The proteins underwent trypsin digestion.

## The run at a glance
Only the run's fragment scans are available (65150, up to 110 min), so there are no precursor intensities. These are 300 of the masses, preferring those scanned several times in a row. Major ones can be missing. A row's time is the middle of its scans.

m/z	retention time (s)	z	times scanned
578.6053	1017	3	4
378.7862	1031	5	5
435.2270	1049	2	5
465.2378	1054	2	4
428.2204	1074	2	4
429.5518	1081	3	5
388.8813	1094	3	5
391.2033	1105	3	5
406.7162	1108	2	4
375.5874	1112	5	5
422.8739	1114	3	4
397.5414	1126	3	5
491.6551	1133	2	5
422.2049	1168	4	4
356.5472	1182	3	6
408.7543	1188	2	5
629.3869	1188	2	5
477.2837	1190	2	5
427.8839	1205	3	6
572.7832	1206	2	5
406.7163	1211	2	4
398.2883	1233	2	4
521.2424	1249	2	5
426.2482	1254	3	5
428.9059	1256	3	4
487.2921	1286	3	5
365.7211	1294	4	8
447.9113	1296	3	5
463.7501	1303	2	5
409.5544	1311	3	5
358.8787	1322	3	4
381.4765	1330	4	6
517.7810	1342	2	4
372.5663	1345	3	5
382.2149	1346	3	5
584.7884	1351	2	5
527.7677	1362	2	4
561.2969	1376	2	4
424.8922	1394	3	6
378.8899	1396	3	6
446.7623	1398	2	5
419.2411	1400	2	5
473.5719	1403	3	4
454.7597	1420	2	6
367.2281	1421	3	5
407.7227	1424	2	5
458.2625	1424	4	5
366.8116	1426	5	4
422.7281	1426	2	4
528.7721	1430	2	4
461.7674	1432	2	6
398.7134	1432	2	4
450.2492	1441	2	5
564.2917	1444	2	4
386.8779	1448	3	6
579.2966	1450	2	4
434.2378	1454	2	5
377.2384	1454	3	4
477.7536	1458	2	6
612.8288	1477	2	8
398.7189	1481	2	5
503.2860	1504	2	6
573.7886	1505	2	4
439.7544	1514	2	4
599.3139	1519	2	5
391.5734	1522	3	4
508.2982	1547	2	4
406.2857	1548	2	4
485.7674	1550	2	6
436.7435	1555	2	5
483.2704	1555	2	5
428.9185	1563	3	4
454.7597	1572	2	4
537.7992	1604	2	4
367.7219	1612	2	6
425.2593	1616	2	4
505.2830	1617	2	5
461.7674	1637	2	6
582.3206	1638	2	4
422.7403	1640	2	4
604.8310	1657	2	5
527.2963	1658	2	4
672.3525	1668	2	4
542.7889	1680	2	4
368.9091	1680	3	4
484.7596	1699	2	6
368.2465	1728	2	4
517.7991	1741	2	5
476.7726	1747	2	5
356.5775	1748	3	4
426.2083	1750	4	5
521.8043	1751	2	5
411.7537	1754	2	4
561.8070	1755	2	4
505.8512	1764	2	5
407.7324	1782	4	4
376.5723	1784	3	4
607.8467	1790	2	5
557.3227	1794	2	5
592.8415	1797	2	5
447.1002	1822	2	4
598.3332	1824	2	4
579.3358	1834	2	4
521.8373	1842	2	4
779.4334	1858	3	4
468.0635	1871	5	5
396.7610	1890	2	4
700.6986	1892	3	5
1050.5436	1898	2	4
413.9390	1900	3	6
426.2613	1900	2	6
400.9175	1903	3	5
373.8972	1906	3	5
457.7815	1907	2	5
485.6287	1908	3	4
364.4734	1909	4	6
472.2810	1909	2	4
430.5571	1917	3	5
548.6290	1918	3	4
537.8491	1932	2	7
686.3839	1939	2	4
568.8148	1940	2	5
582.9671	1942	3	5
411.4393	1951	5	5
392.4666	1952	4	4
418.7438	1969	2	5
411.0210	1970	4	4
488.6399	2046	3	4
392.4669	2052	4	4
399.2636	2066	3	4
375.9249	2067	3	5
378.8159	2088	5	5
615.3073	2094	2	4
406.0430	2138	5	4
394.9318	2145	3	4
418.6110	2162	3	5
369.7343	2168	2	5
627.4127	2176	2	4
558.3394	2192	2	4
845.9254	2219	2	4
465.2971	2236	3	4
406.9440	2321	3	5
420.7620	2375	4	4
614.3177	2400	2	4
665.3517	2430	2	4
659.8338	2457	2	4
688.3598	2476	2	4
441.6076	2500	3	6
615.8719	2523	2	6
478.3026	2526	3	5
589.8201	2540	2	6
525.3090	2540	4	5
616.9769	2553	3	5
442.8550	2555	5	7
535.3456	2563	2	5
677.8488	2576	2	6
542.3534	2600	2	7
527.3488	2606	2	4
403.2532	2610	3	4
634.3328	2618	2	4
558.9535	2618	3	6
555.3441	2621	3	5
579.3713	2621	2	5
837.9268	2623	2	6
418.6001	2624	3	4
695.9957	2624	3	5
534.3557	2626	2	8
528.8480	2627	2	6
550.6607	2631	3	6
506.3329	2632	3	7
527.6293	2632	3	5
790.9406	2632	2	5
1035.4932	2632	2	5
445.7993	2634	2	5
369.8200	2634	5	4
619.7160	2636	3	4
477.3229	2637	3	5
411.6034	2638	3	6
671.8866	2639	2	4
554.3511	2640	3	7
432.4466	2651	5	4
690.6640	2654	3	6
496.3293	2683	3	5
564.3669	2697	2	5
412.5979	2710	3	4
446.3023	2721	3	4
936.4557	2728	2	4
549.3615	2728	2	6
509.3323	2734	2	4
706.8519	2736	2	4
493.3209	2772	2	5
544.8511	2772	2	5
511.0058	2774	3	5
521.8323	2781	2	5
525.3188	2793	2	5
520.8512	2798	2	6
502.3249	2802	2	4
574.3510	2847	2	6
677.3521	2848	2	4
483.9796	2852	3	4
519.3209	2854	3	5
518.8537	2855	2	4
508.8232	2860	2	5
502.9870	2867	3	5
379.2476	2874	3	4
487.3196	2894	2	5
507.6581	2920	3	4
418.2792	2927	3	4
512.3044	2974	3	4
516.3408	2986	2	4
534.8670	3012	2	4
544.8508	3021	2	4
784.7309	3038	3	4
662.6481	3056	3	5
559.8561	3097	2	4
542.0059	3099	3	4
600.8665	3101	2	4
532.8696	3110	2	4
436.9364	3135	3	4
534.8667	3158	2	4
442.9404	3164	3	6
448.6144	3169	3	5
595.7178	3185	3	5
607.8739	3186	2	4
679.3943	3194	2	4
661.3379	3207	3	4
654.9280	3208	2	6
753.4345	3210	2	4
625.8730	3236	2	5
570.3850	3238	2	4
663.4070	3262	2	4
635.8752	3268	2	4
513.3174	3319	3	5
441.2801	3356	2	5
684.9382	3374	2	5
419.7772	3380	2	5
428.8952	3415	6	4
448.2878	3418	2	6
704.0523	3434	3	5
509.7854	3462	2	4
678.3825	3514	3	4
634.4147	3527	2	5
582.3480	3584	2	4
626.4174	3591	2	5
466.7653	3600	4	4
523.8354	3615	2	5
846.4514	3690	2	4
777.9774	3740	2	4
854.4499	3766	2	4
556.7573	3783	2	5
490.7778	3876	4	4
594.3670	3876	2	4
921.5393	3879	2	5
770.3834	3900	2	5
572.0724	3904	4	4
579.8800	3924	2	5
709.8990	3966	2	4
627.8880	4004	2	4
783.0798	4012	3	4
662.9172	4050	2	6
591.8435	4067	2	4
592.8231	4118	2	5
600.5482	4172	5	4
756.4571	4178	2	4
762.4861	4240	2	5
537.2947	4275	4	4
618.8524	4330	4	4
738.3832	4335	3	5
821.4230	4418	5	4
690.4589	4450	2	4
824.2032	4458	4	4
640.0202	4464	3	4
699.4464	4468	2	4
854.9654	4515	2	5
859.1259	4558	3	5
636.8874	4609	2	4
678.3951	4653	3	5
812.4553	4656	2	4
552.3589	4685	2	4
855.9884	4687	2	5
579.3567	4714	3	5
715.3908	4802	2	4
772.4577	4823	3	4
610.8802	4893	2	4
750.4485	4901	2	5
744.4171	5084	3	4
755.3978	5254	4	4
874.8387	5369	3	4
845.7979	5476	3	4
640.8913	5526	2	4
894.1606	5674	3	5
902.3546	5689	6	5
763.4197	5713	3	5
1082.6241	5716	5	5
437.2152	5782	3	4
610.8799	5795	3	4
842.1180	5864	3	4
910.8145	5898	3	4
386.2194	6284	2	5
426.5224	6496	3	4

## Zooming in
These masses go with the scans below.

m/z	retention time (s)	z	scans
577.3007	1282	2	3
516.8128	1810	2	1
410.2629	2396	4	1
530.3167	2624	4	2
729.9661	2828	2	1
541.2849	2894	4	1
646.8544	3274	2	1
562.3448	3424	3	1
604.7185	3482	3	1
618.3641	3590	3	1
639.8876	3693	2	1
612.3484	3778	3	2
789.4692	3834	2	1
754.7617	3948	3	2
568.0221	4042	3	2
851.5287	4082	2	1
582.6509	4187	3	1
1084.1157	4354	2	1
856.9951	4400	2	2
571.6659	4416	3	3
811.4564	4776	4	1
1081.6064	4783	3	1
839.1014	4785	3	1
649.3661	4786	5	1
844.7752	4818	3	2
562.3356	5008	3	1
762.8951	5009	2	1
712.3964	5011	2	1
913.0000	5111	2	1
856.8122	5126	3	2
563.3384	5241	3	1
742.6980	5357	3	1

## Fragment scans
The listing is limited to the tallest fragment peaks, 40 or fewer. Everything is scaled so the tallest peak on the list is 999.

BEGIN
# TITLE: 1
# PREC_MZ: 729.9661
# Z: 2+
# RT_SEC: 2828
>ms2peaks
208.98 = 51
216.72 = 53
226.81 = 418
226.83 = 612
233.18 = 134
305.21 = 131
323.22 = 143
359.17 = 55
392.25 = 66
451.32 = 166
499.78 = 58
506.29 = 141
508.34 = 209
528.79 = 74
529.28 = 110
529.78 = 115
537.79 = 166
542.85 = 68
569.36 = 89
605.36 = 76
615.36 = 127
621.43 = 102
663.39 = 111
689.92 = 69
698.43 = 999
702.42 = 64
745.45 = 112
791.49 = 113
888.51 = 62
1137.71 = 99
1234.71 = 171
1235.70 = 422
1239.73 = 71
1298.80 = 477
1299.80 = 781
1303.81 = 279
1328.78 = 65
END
Fragment annotation: none
Likeliest peptide: unidentified

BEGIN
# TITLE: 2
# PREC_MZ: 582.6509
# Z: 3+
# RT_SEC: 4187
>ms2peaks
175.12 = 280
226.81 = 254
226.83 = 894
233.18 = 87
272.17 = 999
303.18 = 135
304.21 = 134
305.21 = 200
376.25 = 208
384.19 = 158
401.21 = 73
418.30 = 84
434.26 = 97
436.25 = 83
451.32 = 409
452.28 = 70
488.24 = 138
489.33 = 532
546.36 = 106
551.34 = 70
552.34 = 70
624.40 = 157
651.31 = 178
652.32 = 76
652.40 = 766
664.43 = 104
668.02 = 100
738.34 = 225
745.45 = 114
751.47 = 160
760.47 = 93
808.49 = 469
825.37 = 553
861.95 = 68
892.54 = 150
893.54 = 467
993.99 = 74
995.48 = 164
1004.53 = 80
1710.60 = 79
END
Fragment annotation: 175.12 is y1 +R; 401.21 is y3 +PE; 488.24 is y4 +S; 651.31 is y5 +Y; 738.34 is y6 +S; 825.37 is y7 +S; 995.48 is y9 +GI; 376.25 is b1 +(+304.21)-A; 489.33 is b2 +L; 652.40 is b3 +Y; 751.47 is b4 +V; 808.49 is b5 +G; 384.19 is y3-NH3; 624.40 is a3; 305.21 is cleaved tag
Likeliest peptide: (+304.21)-ALYVGISSYSPER
Est. probability: 99%

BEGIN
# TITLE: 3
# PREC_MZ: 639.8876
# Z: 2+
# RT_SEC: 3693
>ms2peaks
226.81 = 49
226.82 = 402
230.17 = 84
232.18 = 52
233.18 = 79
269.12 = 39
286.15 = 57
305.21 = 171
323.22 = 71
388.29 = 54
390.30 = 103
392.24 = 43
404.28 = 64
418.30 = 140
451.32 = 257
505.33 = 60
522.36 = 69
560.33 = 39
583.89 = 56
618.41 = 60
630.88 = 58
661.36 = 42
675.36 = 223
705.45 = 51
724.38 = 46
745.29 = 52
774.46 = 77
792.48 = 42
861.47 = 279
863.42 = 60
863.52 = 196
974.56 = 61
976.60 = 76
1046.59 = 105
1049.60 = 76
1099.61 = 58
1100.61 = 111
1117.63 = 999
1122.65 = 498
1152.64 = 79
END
Fragment annotation: 661.36 is y6; 861.47 is y8 +SL; 418.30 is b1 +(+304.21)-I; 505.33 is b2 +S; 618.41 is b3 +L; 705.45 is b4 +S; 792.48 is b5 +S; 863.52 is b6 +A; 976.60 is b7 +I; 286.15 is y2-NH3; 390.30 is a1; 630.88 is parent-H2O++; 305.21 is cleaved tag
Likeliest peptide: (+304.21)-ISLSSAIQR
Est. probability: 75%
Other candidates: (+304.21)-ISISSAIQR, probability 20%
These differ only by I and L, which have the same mass.

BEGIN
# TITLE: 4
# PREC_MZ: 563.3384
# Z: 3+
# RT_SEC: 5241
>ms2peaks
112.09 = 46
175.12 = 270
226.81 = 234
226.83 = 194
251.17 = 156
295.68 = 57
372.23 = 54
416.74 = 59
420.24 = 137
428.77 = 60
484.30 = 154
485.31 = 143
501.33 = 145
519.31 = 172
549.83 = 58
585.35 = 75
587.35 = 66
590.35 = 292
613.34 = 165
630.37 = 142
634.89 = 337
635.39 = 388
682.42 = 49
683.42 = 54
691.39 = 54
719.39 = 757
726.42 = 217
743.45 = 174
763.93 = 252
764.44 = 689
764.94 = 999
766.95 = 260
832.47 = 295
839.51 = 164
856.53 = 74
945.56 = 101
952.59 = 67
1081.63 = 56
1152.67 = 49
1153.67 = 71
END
Fragment annotation: 175.12 is y1 +R; 501.33 is y4 +GLR; 251.17 is y4++; 630.37 is y5 +E; 743.45 is y6 +L; 372.23 is y6++; 856.53 is y7 +L; 428.77 is y7++; 485.31 is y8++ +I; 549.83 is y9++ +E; 585.35 is y10++ +A; 634.89 is y11++ +V; 420.24 is b1 +(+304.21)-D; 519.31 is b2 +V; 590.35 is b3 +A; 719.39 is b4 +E; 832.47 is b5 +I; 945.56 is b6 +L; 484.30 is y4-NH3; 613.34 is y5-NH3; 726.42 is y6-NH3; 839.51 is y7-NH3; 952.59 is y8-NH3; 1081.63 is y9-NH3; 1152.67 is y10-NH3; 691.39 is a4; 112.09 is Imm-R-NH3; 635.39 is y11++ M+1
Likeliest peptide: (+304.21)-DVAEILLEGLRR
Est. probability: 99%

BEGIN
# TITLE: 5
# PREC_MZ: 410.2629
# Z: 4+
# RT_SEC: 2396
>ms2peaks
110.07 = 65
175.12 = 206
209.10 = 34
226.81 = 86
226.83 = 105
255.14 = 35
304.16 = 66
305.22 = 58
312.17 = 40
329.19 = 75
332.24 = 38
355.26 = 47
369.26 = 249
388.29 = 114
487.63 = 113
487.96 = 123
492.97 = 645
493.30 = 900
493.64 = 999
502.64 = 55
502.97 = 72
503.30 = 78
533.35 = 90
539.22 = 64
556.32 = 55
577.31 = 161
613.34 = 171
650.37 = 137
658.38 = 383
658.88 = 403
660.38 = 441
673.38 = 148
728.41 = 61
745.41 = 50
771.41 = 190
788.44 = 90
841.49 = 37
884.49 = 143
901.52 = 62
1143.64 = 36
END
Fragment annotation: 175.12 is y1 +R; 304.16 is y2 +E; 788.44 is y7; 901.52 is y8 +I; 369.26 is b1++ +(+304.21)-K(+304.21); 533.35 is b5++; 556.32 is y4-NH3; 613.34 is y5-NH3; 771.41 is y7-NH3; 884.49 is y8-NH3; 305.22 is cleaved tag
Likeliest peptide: (+304.21)-K(+304.21)ISAGIRER
Est. probability: 95%

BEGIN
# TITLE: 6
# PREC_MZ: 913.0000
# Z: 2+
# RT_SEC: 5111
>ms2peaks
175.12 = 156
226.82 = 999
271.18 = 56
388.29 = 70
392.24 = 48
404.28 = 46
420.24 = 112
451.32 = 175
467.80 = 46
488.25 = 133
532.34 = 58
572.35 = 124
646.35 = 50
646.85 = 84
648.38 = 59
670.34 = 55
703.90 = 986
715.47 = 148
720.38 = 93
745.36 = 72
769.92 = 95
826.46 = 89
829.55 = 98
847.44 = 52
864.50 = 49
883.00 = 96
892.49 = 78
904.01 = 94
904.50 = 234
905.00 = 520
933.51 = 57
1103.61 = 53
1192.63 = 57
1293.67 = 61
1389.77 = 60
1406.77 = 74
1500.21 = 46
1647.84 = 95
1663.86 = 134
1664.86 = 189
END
Fragment annotation: 175.12 is y1 +R; 572.35 is y5; 933.51 is y8 +FVD; 1192.63 is y10 +C(+57.02)V; 1293.67 is y11 +T; 1406.77 is y12 +L; 532.34 is b2 +(+304.21)-NL; 892.49 is b5 +TC(+57.02)V; 271.18 is y2-NH3; 670.34 is y6-NH3; 864.50 is a5; 904.01 is parent-H2O++; 904.50 is parent-NH3++
Likeliest peptide: (+304.21)-NLTC(+57.02)VFVDNGLLR
Est. probability: 99%

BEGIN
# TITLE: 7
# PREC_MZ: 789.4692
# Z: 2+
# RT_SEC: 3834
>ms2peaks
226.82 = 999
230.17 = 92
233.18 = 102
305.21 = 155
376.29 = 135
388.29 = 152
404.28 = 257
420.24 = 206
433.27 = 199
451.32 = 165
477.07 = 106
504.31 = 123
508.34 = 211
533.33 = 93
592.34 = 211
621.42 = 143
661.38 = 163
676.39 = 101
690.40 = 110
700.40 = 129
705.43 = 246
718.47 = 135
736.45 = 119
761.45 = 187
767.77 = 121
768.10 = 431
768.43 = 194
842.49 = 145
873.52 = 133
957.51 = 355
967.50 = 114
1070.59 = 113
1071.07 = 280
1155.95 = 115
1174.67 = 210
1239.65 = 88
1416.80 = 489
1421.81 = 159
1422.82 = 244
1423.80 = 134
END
Fragment annotation: 451.32 is y1 +K(+304.21); 508.34 is y2 +G; 621.42 is y3 +I; 736.45 is y4 +D; 873.52 is y5 +H; 1174.67 is y8 +GML; 404.28 is b1 +(+304.21)-V; 592.34 is b3 +GM; 705.43 is b4 +L; 842.49 is b5 +H; 957.51 is b6 +D; 1070.59 is b7 +I; 376.29 is a1; 305.21 is cleaved tag
Likeliest peptide: (+304.21)-VGMLHDIGK(+304.21)
Est. probability: 99%

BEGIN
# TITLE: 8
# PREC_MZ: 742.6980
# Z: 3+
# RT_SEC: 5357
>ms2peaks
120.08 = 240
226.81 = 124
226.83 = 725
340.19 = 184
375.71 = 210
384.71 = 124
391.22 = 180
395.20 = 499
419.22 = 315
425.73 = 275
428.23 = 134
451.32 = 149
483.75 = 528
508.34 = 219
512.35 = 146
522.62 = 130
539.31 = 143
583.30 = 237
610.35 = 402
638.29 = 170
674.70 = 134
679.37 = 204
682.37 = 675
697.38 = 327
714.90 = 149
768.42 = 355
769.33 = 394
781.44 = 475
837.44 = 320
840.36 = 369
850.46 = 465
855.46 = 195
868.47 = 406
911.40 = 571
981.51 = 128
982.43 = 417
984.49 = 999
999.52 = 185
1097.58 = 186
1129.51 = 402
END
Fragment annotation: 395.20 is y3 +YGR; 638.29 is y5 +QD; 769.33 is y6 +M; 840.36 is y7 +A; 911.40 is y8 +A; 982.43 is y9 +A; 1129.51 is y10 +F; 539.31 is b2 +(+304.21)-FS; 610.35 is b3 +A; 697.38 is b4 +S; 768.42 is b5 +A; 855.46 is b6 +S; 984.49 is b7 +E; 1097.58 is b8 +I; 679.37 is b4-H2O; 837.44 is b6-H2O; 120.08 is Imm-F
Likeliest peptide: (+304.21)-FSASASEIFAAAMQDYGR
Est. probability: 99%

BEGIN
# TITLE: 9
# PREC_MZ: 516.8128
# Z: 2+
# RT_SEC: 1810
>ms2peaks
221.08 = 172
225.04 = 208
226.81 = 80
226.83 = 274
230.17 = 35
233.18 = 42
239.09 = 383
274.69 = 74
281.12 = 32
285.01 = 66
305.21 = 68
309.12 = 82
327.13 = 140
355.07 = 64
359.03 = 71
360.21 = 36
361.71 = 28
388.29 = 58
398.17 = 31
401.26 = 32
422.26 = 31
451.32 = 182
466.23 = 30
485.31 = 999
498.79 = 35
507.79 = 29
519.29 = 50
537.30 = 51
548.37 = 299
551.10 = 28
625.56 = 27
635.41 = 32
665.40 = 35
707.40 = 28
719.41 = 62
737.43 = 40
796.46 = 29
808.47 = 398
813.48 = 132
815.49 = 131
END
Fragment annotation: none
Likeliest peptide: unassigned

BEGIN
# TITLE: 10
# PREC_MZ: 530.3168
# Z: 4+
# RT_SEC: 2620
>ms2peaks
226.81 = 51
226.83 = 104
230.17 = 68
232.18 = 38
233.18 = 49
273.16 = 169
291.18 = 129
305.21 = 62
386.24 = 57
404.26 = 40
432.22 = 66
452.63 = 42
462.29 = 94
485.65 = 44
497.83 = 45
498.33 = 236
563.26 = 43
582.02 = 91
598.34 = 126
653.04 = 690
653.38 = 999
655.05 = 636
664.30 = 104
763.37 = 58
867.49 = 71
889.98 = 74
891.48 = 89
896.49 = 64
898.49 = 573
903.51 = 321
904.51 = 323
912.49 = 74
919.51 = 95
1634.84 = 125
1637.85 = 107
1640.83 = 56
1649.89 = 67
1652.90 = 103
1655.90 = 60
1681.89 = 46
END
Fragment annotation: 432.22 is y4; 563.26 is y5 +M; 664.30 is y6 +T; 763.37 is y7 +V; 598.34 is y8++ +K(+304.21); 462.29 is b3++ +(+304.21)-AK(+304.21)D; 452.63 is b4+++ +K(+304.21); 485.65 is b5+++ +V; 582.02 is b8+++ +TMG; 305.21 is cleaved tag
Likeliest peptide: (+304.21)-AK(+304.21)DK(+304.21)VTMGAER
Est. probability: 90%

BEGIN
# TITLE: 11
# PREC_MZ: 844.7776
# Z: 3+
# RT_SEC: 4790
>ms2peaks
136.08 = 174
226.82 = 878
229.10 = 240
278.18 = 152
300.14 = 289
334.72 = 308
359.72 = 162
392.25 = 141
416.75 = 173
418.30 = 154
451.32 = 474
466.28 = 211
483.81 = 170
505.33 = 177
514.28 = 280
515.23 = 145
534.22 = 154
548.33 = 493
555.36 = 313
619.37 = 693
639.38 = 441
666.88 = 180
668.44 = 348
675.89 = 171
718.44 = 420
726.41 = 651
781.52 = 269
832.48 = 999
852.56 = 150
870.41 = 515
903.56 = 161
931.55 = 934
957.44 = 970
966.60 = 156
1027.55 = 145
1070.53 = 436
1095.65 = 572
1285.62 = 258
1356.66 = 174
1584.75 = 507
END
Fragment annotation: 870.41 is y7; 957.44 is y8 +S; 1070.53 is y9 +I; 1285.62 is y11 +SQ; 1356.66 is y12 +A; 392.25 is b1 +(+304.21)-S; 505.33 is b2 +I; 619.37 is b3 +N; 718.44 is b4 +V; 832.48 is b5 +N; 931.55 is b6 +V; 903.56 is a6; 136.08 is Imm-Y
Likeliest peptide: (+304.21)-SINVNVPM(+15.99)ASQISPSYFNSR at M+1
Est. probability: 80%
Other candidates: (+304.21)-SINVNVP(+15.99)MASQISPSYFNSR at M+1, probability 5%
The site of the modification is ambiguous.

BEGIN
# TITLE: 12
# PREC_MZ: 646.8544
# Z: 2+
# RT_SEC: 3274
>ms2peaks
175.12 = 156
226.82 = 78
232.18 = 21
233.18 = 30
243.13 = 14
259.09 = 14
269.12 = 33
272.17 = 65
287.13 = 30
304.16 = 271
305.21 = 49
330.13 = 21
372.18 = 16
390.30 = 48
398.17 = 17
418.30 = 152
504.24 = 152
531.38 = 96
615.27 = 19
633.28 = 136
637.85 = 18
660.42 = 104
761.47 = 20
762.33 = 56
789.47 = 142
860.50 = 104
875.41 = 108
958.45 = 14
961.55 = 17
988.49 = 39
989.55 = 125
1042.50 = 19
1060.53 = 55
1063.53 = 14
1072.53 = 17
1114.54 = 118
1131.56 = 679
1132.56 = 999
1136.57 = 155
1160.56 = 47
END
Fragment annotation: 175.12 is y1 +R; 304.16 is y2 +E; 504.24 is y4 +AE; 633.28 is y5 +E; 762.33 is y6 +E; 875.41 is y7 +I; 418.30 is b1 +(+304.21)-L; 531.38 is b2 +I; 660.42 is b3 +E; 789.47 is b4 +E; 860.50 is b5 +A; 989.55 is b6 +E; 287.13 is y2-NH3; 615.27 is y5-H2O; 390.30 is a1; 761.47 is a4; 961.55 is a6; 637.85 is parent-H2O++; 243.13 is IE internal; 259.09 is EE internal; 330.13 is EEA internal; 372.18 is IEE internal; 305.21 is cleaved tag
Likeliest peptide: (+304.21)-LIEEAEER
Est. probability: 99%

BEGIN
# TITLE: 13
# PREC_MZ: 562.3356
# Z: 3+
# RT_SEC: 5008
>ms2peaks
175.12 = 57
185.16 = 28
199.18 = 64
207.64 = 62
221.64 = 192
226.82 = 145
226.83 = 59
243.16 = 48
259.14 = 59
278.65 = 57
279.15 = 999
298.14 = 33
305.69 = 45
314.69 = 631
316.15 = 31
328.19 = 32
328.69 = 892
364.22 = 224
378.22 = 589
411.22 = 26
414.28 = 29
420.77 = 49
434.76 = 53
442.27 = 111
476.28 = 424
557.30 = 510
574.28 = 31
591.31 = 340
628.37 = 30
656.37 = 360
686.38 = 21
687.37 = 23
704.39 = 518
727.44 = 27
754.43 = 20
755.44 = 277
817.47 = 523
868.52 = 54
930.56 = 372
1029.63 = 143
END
Fragment annotation: 175.12 is y1 +R; 476.28 is y4 +SIT; 591.31 is y5 +D; 704.39 is y6 +L; 817.47 is y7 +L; 930.56 is y8 +I; 1029.63 is y9 +V; 442.27 is b1 +(+304.21)-H; 221.64 is b1++; 557.30 is b2 +D; 279.15 is b2++; 656.37 is b3 +V; 328.69 is b3++; 755.44 is b4 +V; 378.22 is b4++; 868.52 is b5 +I; 434.76 is b5++; 259.14 is y2-NH3; 574.28 is y5-NH3; 686.38 is y6-H2O; 687.37 is y6-NH3; 414.28 is a1; 628.37 is a3; 727.44 is a4; 298.14 is LDS-H2O internal; 316.15 is LDS internal
Likeliest peptide: (+304.21)-HDVVILLDSITR
Est. probability: 99%

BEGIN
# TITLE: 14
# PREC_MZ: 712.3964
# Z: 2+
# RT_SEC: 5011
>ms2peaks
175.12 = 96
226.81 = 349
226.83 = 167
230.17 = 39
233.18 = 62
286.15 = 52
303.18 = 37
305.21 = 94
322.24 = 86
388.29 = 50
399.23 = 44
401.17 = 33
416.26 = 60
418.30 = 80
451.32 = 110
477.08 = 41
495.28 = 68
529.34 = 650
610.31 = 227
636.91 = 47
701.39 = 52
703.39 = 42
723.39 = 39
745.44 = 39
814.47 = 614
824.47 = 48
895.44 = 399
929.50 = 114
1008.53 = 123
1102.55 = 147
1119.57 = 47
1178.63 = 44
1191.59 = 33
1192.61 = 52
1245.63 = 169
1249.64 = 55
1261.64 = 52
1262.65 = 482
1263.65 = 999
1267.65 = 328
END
Fragment annotation: 175.12 is y1 +R; 303.18 is y3 +GA; 416.26 is y4 +I; 529.34 is y5 +I; 701.39 is y7 +GD; 814.47 is y8 +L; 929.50 is y9 +D; 495.28 is b1 +(+304.21)-W(+3.99); 610.31 is b2 +D; 723.39 is b3 +L; 895.44 is b5 +GD; 1008.53 is b6 +I; 1178.63 is b8 +IG; 286.15 is y3-NH3; 399.23 is y4-NH3; 703.39 is parent-H2O++; 401.17 is DLGD internal; 305.21 is cleaved tag
Likeliest peptide: (+304.21)-W(+3.99)DLGDIIGAR
Est. probability: 90%

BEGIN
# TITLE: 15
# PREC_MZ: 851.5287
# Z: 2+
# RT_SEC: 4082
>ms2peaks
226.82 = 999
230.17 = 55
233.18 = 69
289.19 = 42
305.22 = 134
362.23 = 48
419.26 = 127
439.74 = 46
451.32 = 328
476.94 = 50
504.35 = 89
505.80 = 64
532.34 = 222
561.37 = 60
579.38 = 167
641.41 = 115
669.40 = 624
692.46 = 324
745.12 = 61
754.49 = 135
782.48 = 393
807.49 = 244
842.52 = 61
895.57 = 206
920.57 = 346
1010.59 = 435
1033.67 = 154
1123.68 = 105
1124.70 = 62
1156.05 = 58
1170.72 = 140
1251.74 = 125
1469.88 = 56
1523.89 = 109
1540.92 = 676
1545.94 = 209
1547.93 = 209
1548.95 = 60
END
Fragment annotation: 451.32 is y1 +K(+304.21); 579.38 is y2 +Q; 692.46 is y3 +L; 807.49 is y4 +D; 920.57 is y5 +I; 1033.67 is y6 +I; 1170.72 is y7 +H; 362.23 is b1 +(+304.21)-G; 419.26 is b2 +G; 532.34 is b3 +I; 669.40 is b4 +H; 782.48 is b5 +I; 895.57 is b6 +I; 1010.59 is b7 +D; 505.80 is b7++; 1123.68 is b8 +L; 1251.74 is b9 +Q; 561.37 is y2-H2O; 504.35 is a3; 641.41 is a4; 754.49 is a5; 842.52 is parent-H2O++; 305.22 is cleaved tag
Likeliest peptide: (+304.21)-GGIHIIDLQK(+304.21)
Est. probability: 99%

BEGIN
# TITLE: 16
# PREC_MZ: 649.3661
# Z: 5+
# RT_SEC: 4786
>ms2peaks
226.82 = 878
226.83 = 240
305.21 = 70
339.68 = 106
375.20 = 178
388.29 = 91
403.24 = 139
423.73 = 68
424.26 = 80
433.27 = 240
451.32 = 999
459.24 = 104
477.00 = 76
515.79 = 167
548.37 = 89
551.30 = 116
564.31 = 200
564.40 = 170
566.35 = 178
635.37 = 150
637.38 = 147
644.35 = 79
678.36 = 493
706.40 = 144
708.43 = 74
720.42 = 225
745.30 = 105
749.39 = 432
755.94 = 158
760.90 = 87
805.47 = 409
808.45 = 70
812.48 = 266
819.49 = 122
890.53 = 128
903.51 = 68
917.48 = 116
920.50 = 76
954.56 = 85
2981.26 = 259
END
Fragment annotation: 451.32 is y1 +K(+304.21); 566.35 is y2 +D; 637.38 is y3 +A; 805.47 is y5 +PA; 403.24 is y5++; 920.50 is y6 +D; 720.42 is y8++ +SK(+304.21); 755.94 is y9++ +A; 812.48 is y10++ +L; 890.53 is y12++ +GV; 954.56 is y13++ +Q; 433.27 is b2 +(+304.21)-AG; 564.31 is b3 +M; 678.36 is b4 +N; 749.39 is b5 +A; 917.48 is b7 +PA; 424.26 is PAIAA internal; 635.37 is SK(+304.21)D internal; 706.40 is ASK(+304.21)D internal; 305.21 is cleaved tag
Likeliest peptide: (+304.21)-AGMNAPAIAAYQGVLASK(+304.21)DPAADK(+304.21)
Est. probability: 99%

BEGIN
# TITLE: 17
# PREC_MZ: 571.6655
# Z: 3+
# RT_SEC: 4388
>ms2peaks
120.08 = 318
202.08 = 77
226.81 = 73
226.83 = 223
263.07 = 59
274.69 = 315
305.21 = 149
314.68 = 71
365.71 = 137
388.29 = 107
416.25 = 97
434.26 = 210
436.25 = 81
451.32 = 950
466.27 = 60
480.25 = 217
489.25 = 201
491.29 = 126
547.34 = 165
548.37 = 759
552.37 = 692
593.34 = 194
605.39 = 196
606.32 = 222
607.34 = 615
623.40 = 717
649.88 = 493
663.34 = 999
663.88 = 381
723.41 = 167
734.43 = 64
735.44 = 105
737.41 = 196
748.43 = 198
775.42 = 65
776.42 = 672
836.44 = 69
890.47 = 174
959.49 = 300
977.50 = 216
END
Fragment annotation: 451.32 is y1 +K(+304.21); 552.37 is y2 +T; 623.40 is y3 +A; 491.29 is b1 +(+304.21)-W; 606.32 is b2 +D; 663.34 is b3 +G; 776.42 is b4 +I; 890.47 is b5 +N; 977.50 is b6 +S; 605.39 is y3-H2O; 959.49 is b6-H2O; 748.43 is a4; 202.08 is NS internal; 305.21 is cleaved tag
Likeliest peptide: (+304.21)-WDGINSLATK(+304.21)
Est. probability: 99%

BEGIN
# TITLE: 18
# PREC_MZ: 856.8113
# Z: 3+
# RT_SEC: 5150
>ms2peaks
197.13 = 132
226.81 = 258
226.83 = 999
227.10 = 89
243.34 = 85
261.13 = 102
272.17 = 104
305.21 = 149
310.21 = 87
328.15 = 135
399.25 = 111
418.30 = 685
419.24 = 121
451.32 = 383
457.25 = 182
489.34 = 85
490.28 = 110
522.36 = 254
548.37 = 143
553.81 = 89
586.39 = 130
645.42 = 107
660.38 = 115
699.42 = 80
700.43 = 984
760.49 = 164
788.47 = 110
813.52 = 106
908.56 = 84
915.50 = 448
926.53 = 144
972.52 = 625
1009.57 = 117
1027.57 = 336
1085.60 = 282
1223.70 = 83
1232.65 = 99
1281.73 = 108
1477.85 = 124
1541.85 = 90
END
Fragment annotation: 419.24 is y3 +PFR; 490.28 is y4 +A; 660.38 is y6 +GI; 915.50 is y9 +PGT; 972.52 is y10 +G; 1085.60 is y11 +I; 1232.65 is y12 +M(+15.99); 1541.85 is y15 +PVI; 418.30 is b1 +(+304.21)-L; 586.39 is b3 +PA; 700.43 is b4 +N; 926.53 is b6 +PE; 1027.57 is b7 +T; 1223.70 is b9 +PV; 1281.73 is y13-CH4SO; 1477.85 is y15-CH4SO; 1009.57 is b7-H2O; 197.13 is PV internal; 227.10 is PE internal; 261.13 is IM(+15.99) internal; 310.21 is PVI internal; 328.15 is PET internal; 457.25 is PVIM(+15.99) internal; 305.21 is cleaved tag
Likeliest peptide: (+304.21)-LPANPETPVIM(+15.99)IGPGTGIAPFR
Est. probability: 99%

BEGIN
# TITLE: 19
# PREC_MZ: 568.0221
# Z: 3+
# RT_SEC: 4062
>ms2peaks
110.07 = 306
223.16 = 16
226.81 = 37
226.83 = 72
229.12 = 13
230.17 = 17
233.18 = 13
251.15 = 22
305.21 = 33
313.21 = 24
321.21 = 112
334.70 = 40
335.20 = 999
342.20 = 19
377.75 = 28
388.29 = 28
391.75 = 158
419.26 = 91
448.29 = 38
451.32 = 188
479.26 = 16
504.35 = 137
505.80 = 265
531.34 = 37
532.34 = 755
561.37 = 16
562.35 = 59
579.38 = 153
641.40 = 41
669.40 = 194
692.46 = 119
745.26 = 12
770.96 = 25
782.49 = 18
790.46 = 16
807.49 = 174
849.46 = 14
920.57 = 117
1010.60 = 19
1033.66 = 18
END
The same neutral mass as scan 15, at another charge and at about the same time. Shared peaks include that scan's b7, b7++, y1, y2, y3, y4, y5 and y6.
Fragment annotation: 451.32 is y1 +K(+304.21); 579.38 is y2 +Q; 692.46 is y3 +L; 807.49 is y4 +D; 920.57 is y5 +I; 1033.66 is y6 +I; 419.26 is b2 +(+304.21)-GG; 532.34 is b3 +I; 669.40 is b4 +H; 335.20 is b4++; 782.49 is b5 +I; 391.75 is b5++; 448.29 is b6++ +I; 1010.60 is b7 +D; 505.80 is b7++; 561.37 is y2-H2O; 790.46 is y4-NH3; 504.35 is a3; 641.40 is a4; 223.16 is IH-CO internal; 229.12 is ID internal; 251.15 is IH internal; 342.20 is IID internal; 479.26 is HIID internal; 110.07 is Imm-H; 305.21 is cleaved tag
Likeliest peptide: (+304.21)-GGIHIIDLQK(+304.21)
Est. probability: 99%

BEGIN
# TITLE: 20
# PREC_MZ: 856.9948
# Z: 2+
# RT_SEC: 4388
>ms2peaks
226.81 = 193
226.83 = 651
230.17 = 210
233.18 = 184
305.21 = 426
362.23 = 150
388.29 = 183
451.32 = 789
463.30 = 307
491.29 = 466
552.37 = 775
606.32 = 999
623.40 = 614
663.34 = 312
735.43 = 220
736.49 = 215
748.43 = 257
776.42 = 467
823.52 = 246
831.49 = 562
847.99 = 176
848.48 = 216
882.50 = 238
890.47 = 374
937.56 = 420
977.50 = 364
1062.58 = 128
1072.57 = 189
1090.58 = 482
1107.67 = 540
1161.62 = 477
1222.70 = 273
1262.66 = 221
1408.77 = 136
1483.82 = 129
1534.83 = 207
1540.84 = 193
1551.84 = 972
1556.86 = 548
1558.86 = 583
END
The same neutral mass as scan 17, in a different charge state and at about the same time. Recurring here: scan 17's b2, b3, b4, b5, b6, y1, y2 and y3.
Fragment annotation: 451.32 is y1 +K(+304.21); 552.37 is y2 +T; 623.40 is y3 +A; 736.49 is y4 +L; 823.52 is y5 +S; 937.56 is y6 +N; 1107.67 is y8 +GI; 1222.70 is y9 +D; 491.29 is b1 +(+304.21)-W; 606.32 is b2 +D; 663.34 is b3 +G; 776.42 is b4 +I; 890.47 is b5 +N; 977.50 is b6 +S; 1090.58 is b7 +L; 1161.62 is b8 +A; 1262.66 is b9 +T; 1072.57 is b7-H2O; 463.30 is a1; 748.43 is a4; 847.99 is parent-H2O++; 848.48 is parent-NH3++; 305.21 is cleaved tag
Likeliest peptide: (+304.21)-WDGINSLATK(+304.21)
Est. probability: 99%

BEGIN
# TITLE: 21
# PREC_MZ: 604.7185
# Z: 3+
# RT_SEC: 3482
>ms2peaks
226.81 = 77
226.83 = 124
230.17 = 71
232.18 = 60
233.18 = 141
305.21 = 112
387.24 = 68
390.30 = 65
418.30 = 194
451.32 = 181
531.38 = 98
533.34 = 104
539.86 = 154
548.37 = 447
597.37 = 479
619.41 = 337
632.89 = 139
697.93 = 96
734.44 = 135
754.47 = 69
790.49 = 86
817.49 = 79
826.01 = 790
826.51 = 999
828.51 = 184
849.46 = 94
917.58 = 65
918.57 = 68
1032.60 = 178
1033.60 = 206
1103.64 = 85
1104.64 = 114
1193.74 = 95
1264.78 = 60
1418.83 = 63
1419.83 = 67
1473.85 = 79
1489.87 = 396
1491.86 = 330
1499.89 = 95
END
Fragment annotation: 451.32 is y1 +K(+304.21); 548.37 is y2 +P; 619.41 is y3 +A; 734.44 is y4 +D; 849.46 is y5 +D; 697.93 is y7++ +LK(+304.21); 418.30 is b1 +(+304.21)-L; 531.38 is b2 +L; 539.86 is b4++ +K(+304.21)D; 1193.74 is b5 +D; 597.37 is b5++; 1264.78 is b6 +A; 632.89 is b6++; 390.30 is a1; 305.21 is cleaved tag
Likeliest peptide: (+304.21)-LLK(+304.21)DDAPK(+304.21)
Est. probability: 99%

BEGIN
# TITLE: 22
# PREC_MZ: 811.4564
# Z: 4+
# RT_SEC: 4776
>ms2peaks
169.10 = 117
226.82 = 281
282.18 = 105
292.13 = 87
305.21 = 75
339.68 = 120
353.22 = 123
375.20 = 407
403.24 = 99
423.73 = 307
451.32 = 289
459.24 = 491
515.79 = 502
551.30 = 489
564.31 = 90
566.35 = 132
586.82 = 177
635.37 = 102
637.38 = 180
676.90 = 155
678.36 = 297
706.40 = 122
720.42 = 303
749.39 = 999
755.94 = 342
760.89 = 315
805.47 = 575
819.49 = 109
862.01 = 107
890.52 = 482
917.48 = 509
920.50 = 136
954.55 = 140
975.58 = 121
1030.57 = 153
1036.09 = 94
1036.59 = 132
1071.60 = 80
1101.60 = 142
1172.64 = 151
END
Same neutral mass as scan 16, in a different charge state and at about the same time. Recurring here: that scan's y3, y5, y5++, y6, y8++, y9++, y12++ and y13++.
Fragment annotation: 451.32 is y1 +K(+304.21); 566.35 is y2 +D; 637.38 is y3 +A; 805.47 is y5 +PA; 403.24 is y5++; 920.50 is y6 +D; 676.90 is y7++ +K(+304.21); 720.42 is y8++ +S; 755.94 is y9++ +A; 862.01 is y11++ +VL; 890.52 is y12++ +G; 954.55 is y13++ +Q; 1036.09 is y14++ +Y; 1071.60 is y15++ +A; 564.31 is b3 +(+304.21)-AGM; 678.36 is b4 +N; 749.39 is b5 +A; 917.48 is b7 +PA; 1030.57 is b8 +I; 1101.60 is b9 +A; 1172.64 is b10 +A; 169.10 is AP internal; 282.18 is PAI internal; 292.13 is YQ internal; 353.22 is APAI internal; 635.37 is SK(+304.21)D internal; 706.40 is ASK(+304.21)D internal; 305.21 is cleaved tag; 1036.59 is y14++ M+1
Likeliest peptide: (+304.21)-AGMNAPAIAAYQGVLASK(+304.21)DPAADK(+304.21)
Est. probability: 99%

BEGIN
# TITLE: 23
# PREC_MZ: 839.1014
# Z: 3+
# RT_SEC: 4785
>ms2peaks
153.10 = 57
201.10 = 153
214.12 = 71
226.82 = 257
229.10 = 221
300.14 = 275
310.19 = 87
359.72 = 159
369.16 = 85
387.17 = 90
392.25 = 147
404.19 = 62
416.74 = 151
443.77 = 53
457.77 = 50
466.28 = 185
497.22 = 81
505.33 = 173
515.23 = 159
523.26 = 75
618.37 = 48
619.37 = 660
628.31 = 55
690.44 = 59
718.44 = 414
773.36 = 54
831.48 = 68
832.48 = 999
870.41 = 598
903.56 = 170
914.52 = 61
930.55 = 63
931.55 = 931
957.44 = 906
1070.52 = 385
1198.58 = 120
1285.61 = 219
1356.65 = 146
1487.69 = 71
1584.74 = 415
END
Fragment annotation: 523.26 is y4; 773.36 is y6 +SY; 870.41 is y7 +P; 957.44 is y8 +S; 1070.52 is y9 +I; 1198.58 is y10 +Q; 1285.61 is y11 +S; 1356.65 is y12 +A; 1487.69 is y13 +M; 1584.74 is y14 +P; 392.25 is b1 +(+304.21)-S; 505.33 is b2 +I; 619.37 is b3 +N; 718.44 is b4 +V; 832.48 is b5 +N; 931.55 is b6 +V; 914.52 is b6-NH3; 690.44 is a4; 903.56 is a6; 201.10 is PM-CO internal; 214.12 is NV internal; 229.10 is PM internal; 300.14 is PMA internal; 387.17 is PMAS internal; 515.23 is PMASQ internal; 628.31 is PMASQI internal
Likeliest peptide: (+304.21)-SINVNVPMASQISPSYFNSR
Est. probability: 99%

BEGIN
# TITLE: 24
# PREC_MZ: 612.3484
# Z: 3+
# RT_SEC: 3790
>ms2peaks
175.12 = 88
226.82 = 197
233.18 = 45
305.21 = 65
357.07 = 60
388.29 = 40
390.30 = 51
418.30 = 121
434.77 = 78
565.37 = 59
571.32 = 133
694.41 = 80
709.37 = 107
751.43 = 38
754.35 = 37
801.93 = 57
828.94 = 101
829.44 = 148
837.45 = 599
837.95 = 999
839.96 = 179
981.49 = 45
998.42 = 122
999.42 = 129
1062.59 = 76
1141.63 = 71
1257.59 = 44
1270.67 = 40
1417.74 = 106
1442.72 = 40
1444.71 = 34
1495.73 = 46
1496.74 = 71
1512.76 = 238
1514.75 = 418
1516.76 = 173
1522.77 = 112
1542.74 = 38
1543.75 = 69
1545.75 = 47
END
Fragment annotation: 175.12 is y1 +R; 434.77 is y4++ +NFK(+304.21); 1141.63 is y7 +GSE; 571.32 is y7++; 1270.67 is y8 +E; 1417.74 is y9 +F; 709.37 is y9++; 418.30 is b1 +(+304.21)-L; 565.37 is b2 +F; 694.41 is b3 +E; 751.43 is b4 +G; 390.30 is a1; 305.21 is cleaved tag
Likeliest peptide: (+304.21)-LFEGSENFK(+304.21)R
Est. probability: 99%

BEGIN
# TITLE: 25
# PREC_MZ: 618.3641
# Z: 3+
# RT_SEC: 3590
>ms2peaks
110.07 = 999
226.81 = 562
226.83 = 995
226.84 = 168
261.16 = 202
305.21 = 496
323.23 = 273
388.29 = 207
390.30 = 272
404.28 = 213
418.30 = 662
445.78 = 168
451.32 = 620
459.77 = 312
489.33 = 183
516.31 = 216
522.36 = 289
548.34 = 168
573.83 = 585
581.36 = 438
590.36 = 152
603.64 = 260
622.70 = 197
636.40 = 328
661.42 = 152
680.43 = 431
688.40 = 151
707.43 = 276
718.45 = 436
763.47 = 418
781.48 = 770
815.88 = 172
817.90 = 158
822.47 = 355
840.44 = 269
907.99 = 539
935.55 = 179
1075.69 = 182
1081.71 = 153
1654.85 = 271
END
Fragment annotation: 451.32 is y1 +K(+304.21); 522.36 is y2 +A; 636.40 is y3 +N; 707.43 is y4 +A; 822.47 is y5 +D; 935.55 is y6 +L; 418.30 is b1 +(+304.21)-I; 581.36 is b2 +Y; 680.43 is b3 +V; 781.48 is b4 +T; 459.77 is b5++ +H; 516.31 is b6++ +L; 573.83 is b7++ +D; 763.47 is b4-H2O; 390.30 is a1; 110.07 is Imm-H; 305.21 is cleaved tag
Likeliest peptide: (+304.21)-IYVTHLDANAK(+304.21)
Est. probability: 99%

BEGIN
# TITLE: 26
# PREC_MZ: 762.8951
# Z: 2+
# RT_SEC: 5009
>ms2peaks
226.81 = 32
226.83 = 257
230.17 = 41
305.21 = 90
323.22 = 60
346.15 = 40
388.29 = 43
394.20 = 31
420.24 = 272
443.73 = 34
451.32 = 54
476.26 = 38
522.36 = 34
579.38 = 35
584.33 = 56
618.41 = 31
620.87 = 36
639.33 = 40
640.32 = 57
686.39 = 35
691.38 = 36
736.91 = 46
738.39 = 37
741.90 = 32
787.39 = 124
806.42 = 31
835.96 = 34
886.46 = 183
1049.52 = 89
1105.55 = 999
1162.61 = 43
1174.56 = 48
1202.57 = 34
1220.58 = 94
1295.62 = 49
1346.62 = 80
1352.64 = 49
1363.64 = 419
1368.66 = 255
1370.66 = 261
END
Fragment annotation: 476.26 is y4; 639.33 is y5 +Y; 738.39 is y6 +V; 1105.55 is y9 +GYF; 420.24 is b1 +(+304.21)-N(+0.98); 640.32 is b3 +GY; 787.39 is b4 +F; 886.46 is b5 +V; 1049.52 is b6 +Y; 1162.61 is b7 +L; 346.15 is y3-NH3; 305.21 is cleaved tag
Likeliest peptide: (+304.21)-N(+0.98)GYFVYLMGR
Est. probability: 99%

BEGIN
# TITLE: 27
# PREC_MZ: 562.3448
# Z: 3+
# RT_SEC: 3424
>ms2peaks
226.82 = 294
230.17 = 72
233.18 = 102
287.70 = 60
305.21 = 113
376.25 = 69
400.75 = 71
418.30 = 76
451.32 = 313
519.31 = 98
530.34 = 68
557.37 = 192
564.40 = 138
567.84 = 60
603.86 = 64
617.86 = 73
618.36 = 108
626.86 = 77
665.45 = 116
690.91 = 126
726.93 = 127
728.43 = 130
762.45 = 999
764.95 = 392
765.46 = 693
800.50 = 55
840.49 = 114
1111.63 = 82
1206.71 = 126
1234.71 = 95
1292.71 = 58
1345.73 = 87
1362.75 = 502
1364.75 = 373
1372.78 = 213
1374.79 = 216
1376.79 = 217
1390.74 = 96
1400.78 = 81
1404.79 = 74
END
Fragment annotation: 451.32 is y1 +K(+304.21); 564.40 is y2 +L; 665.45 is y3 +T; 1111.63 is y7; 418.30 is b1 +(+304.21)-L; 287.70 is b2++ +R; 800.50 is b4 +PE; 400.75 is b4++; 1234.71 is b8; 617.86 is b8++; 557.37 is b2-NH3; 840.49 is b5-NH3; 1206.71 is a8; 305.21 is cleaved tag; 618.36 is b8++ M+1
Likeliest peptide: (+304.21)-LRPEGYTLK(+304.21)
Est. probability: 99%

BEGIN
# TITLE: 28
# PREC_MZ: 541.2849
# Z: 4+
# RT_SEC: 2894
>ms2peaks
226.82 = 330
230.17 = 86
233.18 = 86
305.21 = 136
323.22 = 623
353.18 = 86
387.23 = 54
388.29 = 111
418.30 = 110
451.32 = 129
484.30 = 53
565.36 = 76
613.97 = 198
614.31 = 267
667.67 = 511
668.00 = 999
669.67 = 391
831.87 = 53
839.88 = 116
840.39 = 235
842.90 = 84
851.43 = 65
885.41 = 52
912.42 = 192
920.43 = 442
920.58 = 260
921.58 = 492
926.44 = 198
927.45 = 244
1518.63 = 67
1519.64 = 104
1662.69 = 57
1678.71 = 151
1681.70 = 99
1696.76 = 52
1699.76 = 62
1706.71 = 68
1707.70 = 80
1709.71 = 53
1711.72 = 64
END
Fragment annotation: none
Likeliest peptide: unknown

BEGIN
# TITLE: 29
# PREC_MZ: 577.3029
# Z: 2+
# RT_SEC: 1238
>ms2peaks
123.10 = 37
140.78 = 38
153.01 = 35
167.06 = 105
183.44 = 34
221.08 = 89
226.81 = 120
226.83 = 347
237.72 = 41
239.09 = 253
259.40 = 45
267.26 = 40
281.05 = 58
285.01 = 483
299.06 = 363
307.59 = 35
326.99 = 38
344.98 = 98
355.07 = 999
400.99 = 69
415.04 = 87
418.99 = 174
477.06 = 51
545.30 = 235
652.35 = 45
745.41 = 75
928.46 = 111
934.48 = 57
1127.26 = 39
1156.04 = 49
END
Fragment annotation: none
Likeliest peptide: no peptide assigned

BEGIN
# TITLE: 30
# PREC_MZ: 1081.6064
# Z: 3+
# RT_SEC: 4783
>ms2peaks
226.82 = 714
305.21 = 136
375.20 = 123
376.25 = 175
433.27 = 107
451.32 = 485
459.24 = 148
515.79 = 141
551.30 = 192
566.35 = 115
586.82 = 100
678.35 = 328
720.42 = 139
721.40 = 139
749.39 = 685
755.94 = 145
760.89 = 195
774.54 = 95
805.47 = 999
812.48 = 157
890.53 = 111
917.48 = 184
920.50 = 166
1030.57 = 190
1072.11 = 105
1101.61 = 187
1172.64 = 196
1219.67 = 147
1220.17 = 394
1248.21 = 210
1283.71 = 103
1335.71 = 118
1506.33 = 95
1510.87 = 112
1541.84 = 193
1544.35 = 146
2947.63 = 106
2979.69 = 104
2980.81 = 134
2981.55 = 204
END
The same neutral mass as scan 22, in a different charge state and at about the same time. The peaks in common include that scan's b10, y1, y2, y5, y6, y8++, y9++ and y12++.
Fragment annotation: 451.32 is y1 +K(+304.21); 566.35 is y2 +D; 805.47 is y5 +PAA; 920.50 is y6 +D; 720.42 is y8++ +SK(+304.21); 1510.87 is y9 +A; 755.94 is y9++; 812.48 is y10++ +L; 890.53 is y12++ +GV; 376.25 is b1 +(+304.21)-A; 433.27 is b2 +G; 678.35 is b4 +MN; 749.39 is b5 +A; 917.48 is b7 +PA; 1030.57 is b8 +I; 1101.61 is b9 +A; 1172.64 is b10 +A; 1335.71 is b11 +Y; 1219.67 is b19++; 721.40 is a5; 305.21 is cleaved tag; 1220.17 is b19++ M+1
Likeliest peptide: (+304.21)-AGMNAPAIAAYQGVLASK(+304.21)DPAADK(+304.21)
Est. probability: 99%

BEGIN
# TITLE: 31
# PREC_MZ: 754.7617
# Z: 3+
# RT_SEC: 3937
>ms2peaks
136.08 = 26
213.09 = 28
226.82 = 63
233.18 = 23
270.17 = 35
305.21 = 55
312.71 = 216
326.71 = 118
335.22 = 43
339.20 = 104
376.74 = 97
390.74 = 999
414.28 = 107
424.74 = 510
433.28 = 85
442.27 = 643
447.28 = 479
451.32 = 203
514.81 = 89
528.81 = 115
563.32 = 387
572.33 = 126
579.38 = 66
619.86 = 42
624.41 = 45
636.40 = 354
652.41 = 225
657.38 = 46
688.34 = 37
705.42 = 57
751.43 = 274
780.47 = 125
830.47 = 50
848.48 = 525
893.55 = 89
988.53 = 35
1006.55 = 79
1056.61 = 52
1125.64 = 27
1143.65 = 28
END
Fragment annotation: 451.32 is y1 +K(+304.21); 579.38 is y2 +Q; 636.40 is y3 +G; 751.43 is y4 +N(+0.98); 848.48 is y5 +P; 424.74 is y5++; 1006.55 is y7 +GT; 442.27 is b1 +(+304.21)-H; 270.17 is b2++ +P; 652.41 is b3 +L; 326.71 is b3++; 780.47 is b4 +Q; 390.74 is b4++; 893.55 is b5 +L; 447.28 is b5++; 1056.61 is b6 +Y; 528.81 is b6++; 1143.65 is b7 +S; 572.33 is b7++; 657.38 is b9++ +LG; 988.53 is y7-H2O; 1125.64 is b7-H2O; 563.32 is b7-H2O++; 619.86 is b8-H2O++; 414.28 is a1; 624.41 is a3; 213.09 is PN(+0.98) internal; 339.20 is PLQ internal; 136.08 is Imm-Y; 305.21 is cleaved tag
Likeliest peptide: (+304.21)-HPLQLYSLGTPN(+0.98)GQK(+304.21)
Est. probability: 99%

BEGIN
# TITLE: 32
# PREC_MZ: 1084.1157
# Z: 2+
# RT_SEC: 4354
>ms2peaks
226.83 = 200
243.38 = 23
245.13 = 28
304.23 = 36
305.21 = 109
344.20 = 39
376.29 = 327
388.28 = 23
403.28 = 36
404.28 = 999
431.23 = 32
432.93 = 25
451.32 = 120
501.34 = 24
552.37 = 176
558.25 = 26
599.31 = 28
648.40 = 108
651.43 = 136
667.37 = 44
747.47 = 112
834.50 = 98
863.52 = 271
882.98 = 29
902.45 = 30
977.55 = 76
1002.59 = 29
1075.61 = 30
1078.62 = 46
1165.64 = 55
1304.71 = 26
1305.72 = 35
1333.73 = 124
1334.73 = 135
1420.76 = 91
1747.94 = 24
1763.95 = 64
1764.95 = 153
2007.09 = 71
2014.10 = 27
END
Fragment annotation: 451.32 is y1 +K(+304.21); 552.37 is y2 +T; 651.43 is y3 +V; 863.52 is y5 +PD; 977.55 is y6 +N; 1078.62 is y7 +T; 1165.64 is y8 +S; 1333.73 is y10 +PA; 667.37 is y10++; 1420.76 is y11 +S; 1763.95 is y14 +PFV; 404.28 is b1 +(+304.21)-V; 501.34 is b2 +P; 648.40 is b3 +F; 747.47 is b4 +V; 834.50 is b5 +S; 1002.59 is b7 +PA; 1304.71 is b10 +STN; 376.29 is a1; 1075.61 is parent-NH3++; 245.13 is PF internal; 344.20 is PFV internal; 431.23 is PFVS internal; 305.21 is cleaved tag; 1305.72 is b10 M+1; 1334.73 is y10 M+1
Likeliest peptide: (+304.21)-VPFVSPASTNPDVTK(+304.21)
Est. probability: 99%

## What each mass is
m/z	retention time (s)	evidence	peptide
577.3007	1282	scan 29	not assigned
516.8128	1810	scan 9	not assigned
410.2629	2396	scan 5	(+304.21)-K(+304.21)ISAGIRER
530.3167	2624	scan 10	(+304.21)-AK(+304.21)DK(+304.21)VTMGAER
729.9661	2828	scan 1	not assigned
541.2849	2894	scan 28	not assigned
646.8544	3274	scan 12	(+304.21)-LIEEAEER
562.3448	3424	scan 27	(+304.21)-LRPEGYTLK(+304.21)
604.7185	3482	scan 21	(+304.21)-LLK(+304.21)DDAPK(+304.21)
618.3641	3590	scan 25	(+304.21)-IYVTHLDANAK(+304.21)
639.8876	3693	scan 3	(+304.21)-ISLSSAIQR (I or L uncertain)
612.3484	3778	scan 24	(+304.21)-LFEGSENFK(+304.21)R
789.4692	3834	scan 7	(+304.21)-VGMLHDIGK(+304.21)
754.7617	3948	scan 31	(+304.21)-HPLQLYSLGTPN(+0.98)GQK(+304.21)
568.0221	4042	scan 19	(+304.21)-GGIHIIDLQK(+304.21)
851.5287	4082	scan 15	(+304.21)-GGIHIIDLQK(+304.21)
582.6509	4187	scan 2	(+304.21)-ALYVGISSYSPER
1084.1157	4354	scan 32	(+304.21)-VPFVSPASTNPDVTK(+304.21)
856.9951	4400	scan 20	(+304.21)-WDGINSLATK(+304.21)
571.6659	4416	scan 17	(+304.21)-WDGINSLATK(+304.21)
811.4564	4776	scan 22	(+304.21)-AGMNAPAIAAYQGVLASK(+304.21)DPAADK(+304.21)
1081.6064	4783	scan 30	(+304.21)-AGMNAPAIAAYQGVLASK(+304.21)DPAADK(+304.21)
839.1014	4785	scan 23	(+304.21)-SINVNVPMASQISPSYFNSR
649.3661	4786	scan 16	(+304.21)-AGMNAPAIAAYQGVLASK(+304.21)DPAADK(+304.21)
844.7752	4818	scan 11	(+304.21)-SINVNVPM(+15.99)ASQISPSYFNSR at M+1 (site uncertain)
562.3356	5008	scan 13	(+304.21)-HDVVILLDSITR
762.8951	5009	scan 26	(+304.21)-N(+0.98)GYFVYLMGR
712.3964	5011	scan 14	(+304.21)-W(+3.99)DLGDIIGAR
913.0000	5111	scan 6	(+304.21)-NLTC(+57.02)VFVDNGLLR
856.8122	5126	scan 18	(+304.21)-LPANPETPVIM(+15.99)IGPGTGIAPFR
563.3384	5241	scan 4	(+304.21)-DVAEILLEGLRR
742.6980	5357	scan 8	(+304.21)-FSASASEIFAAAMQDYGR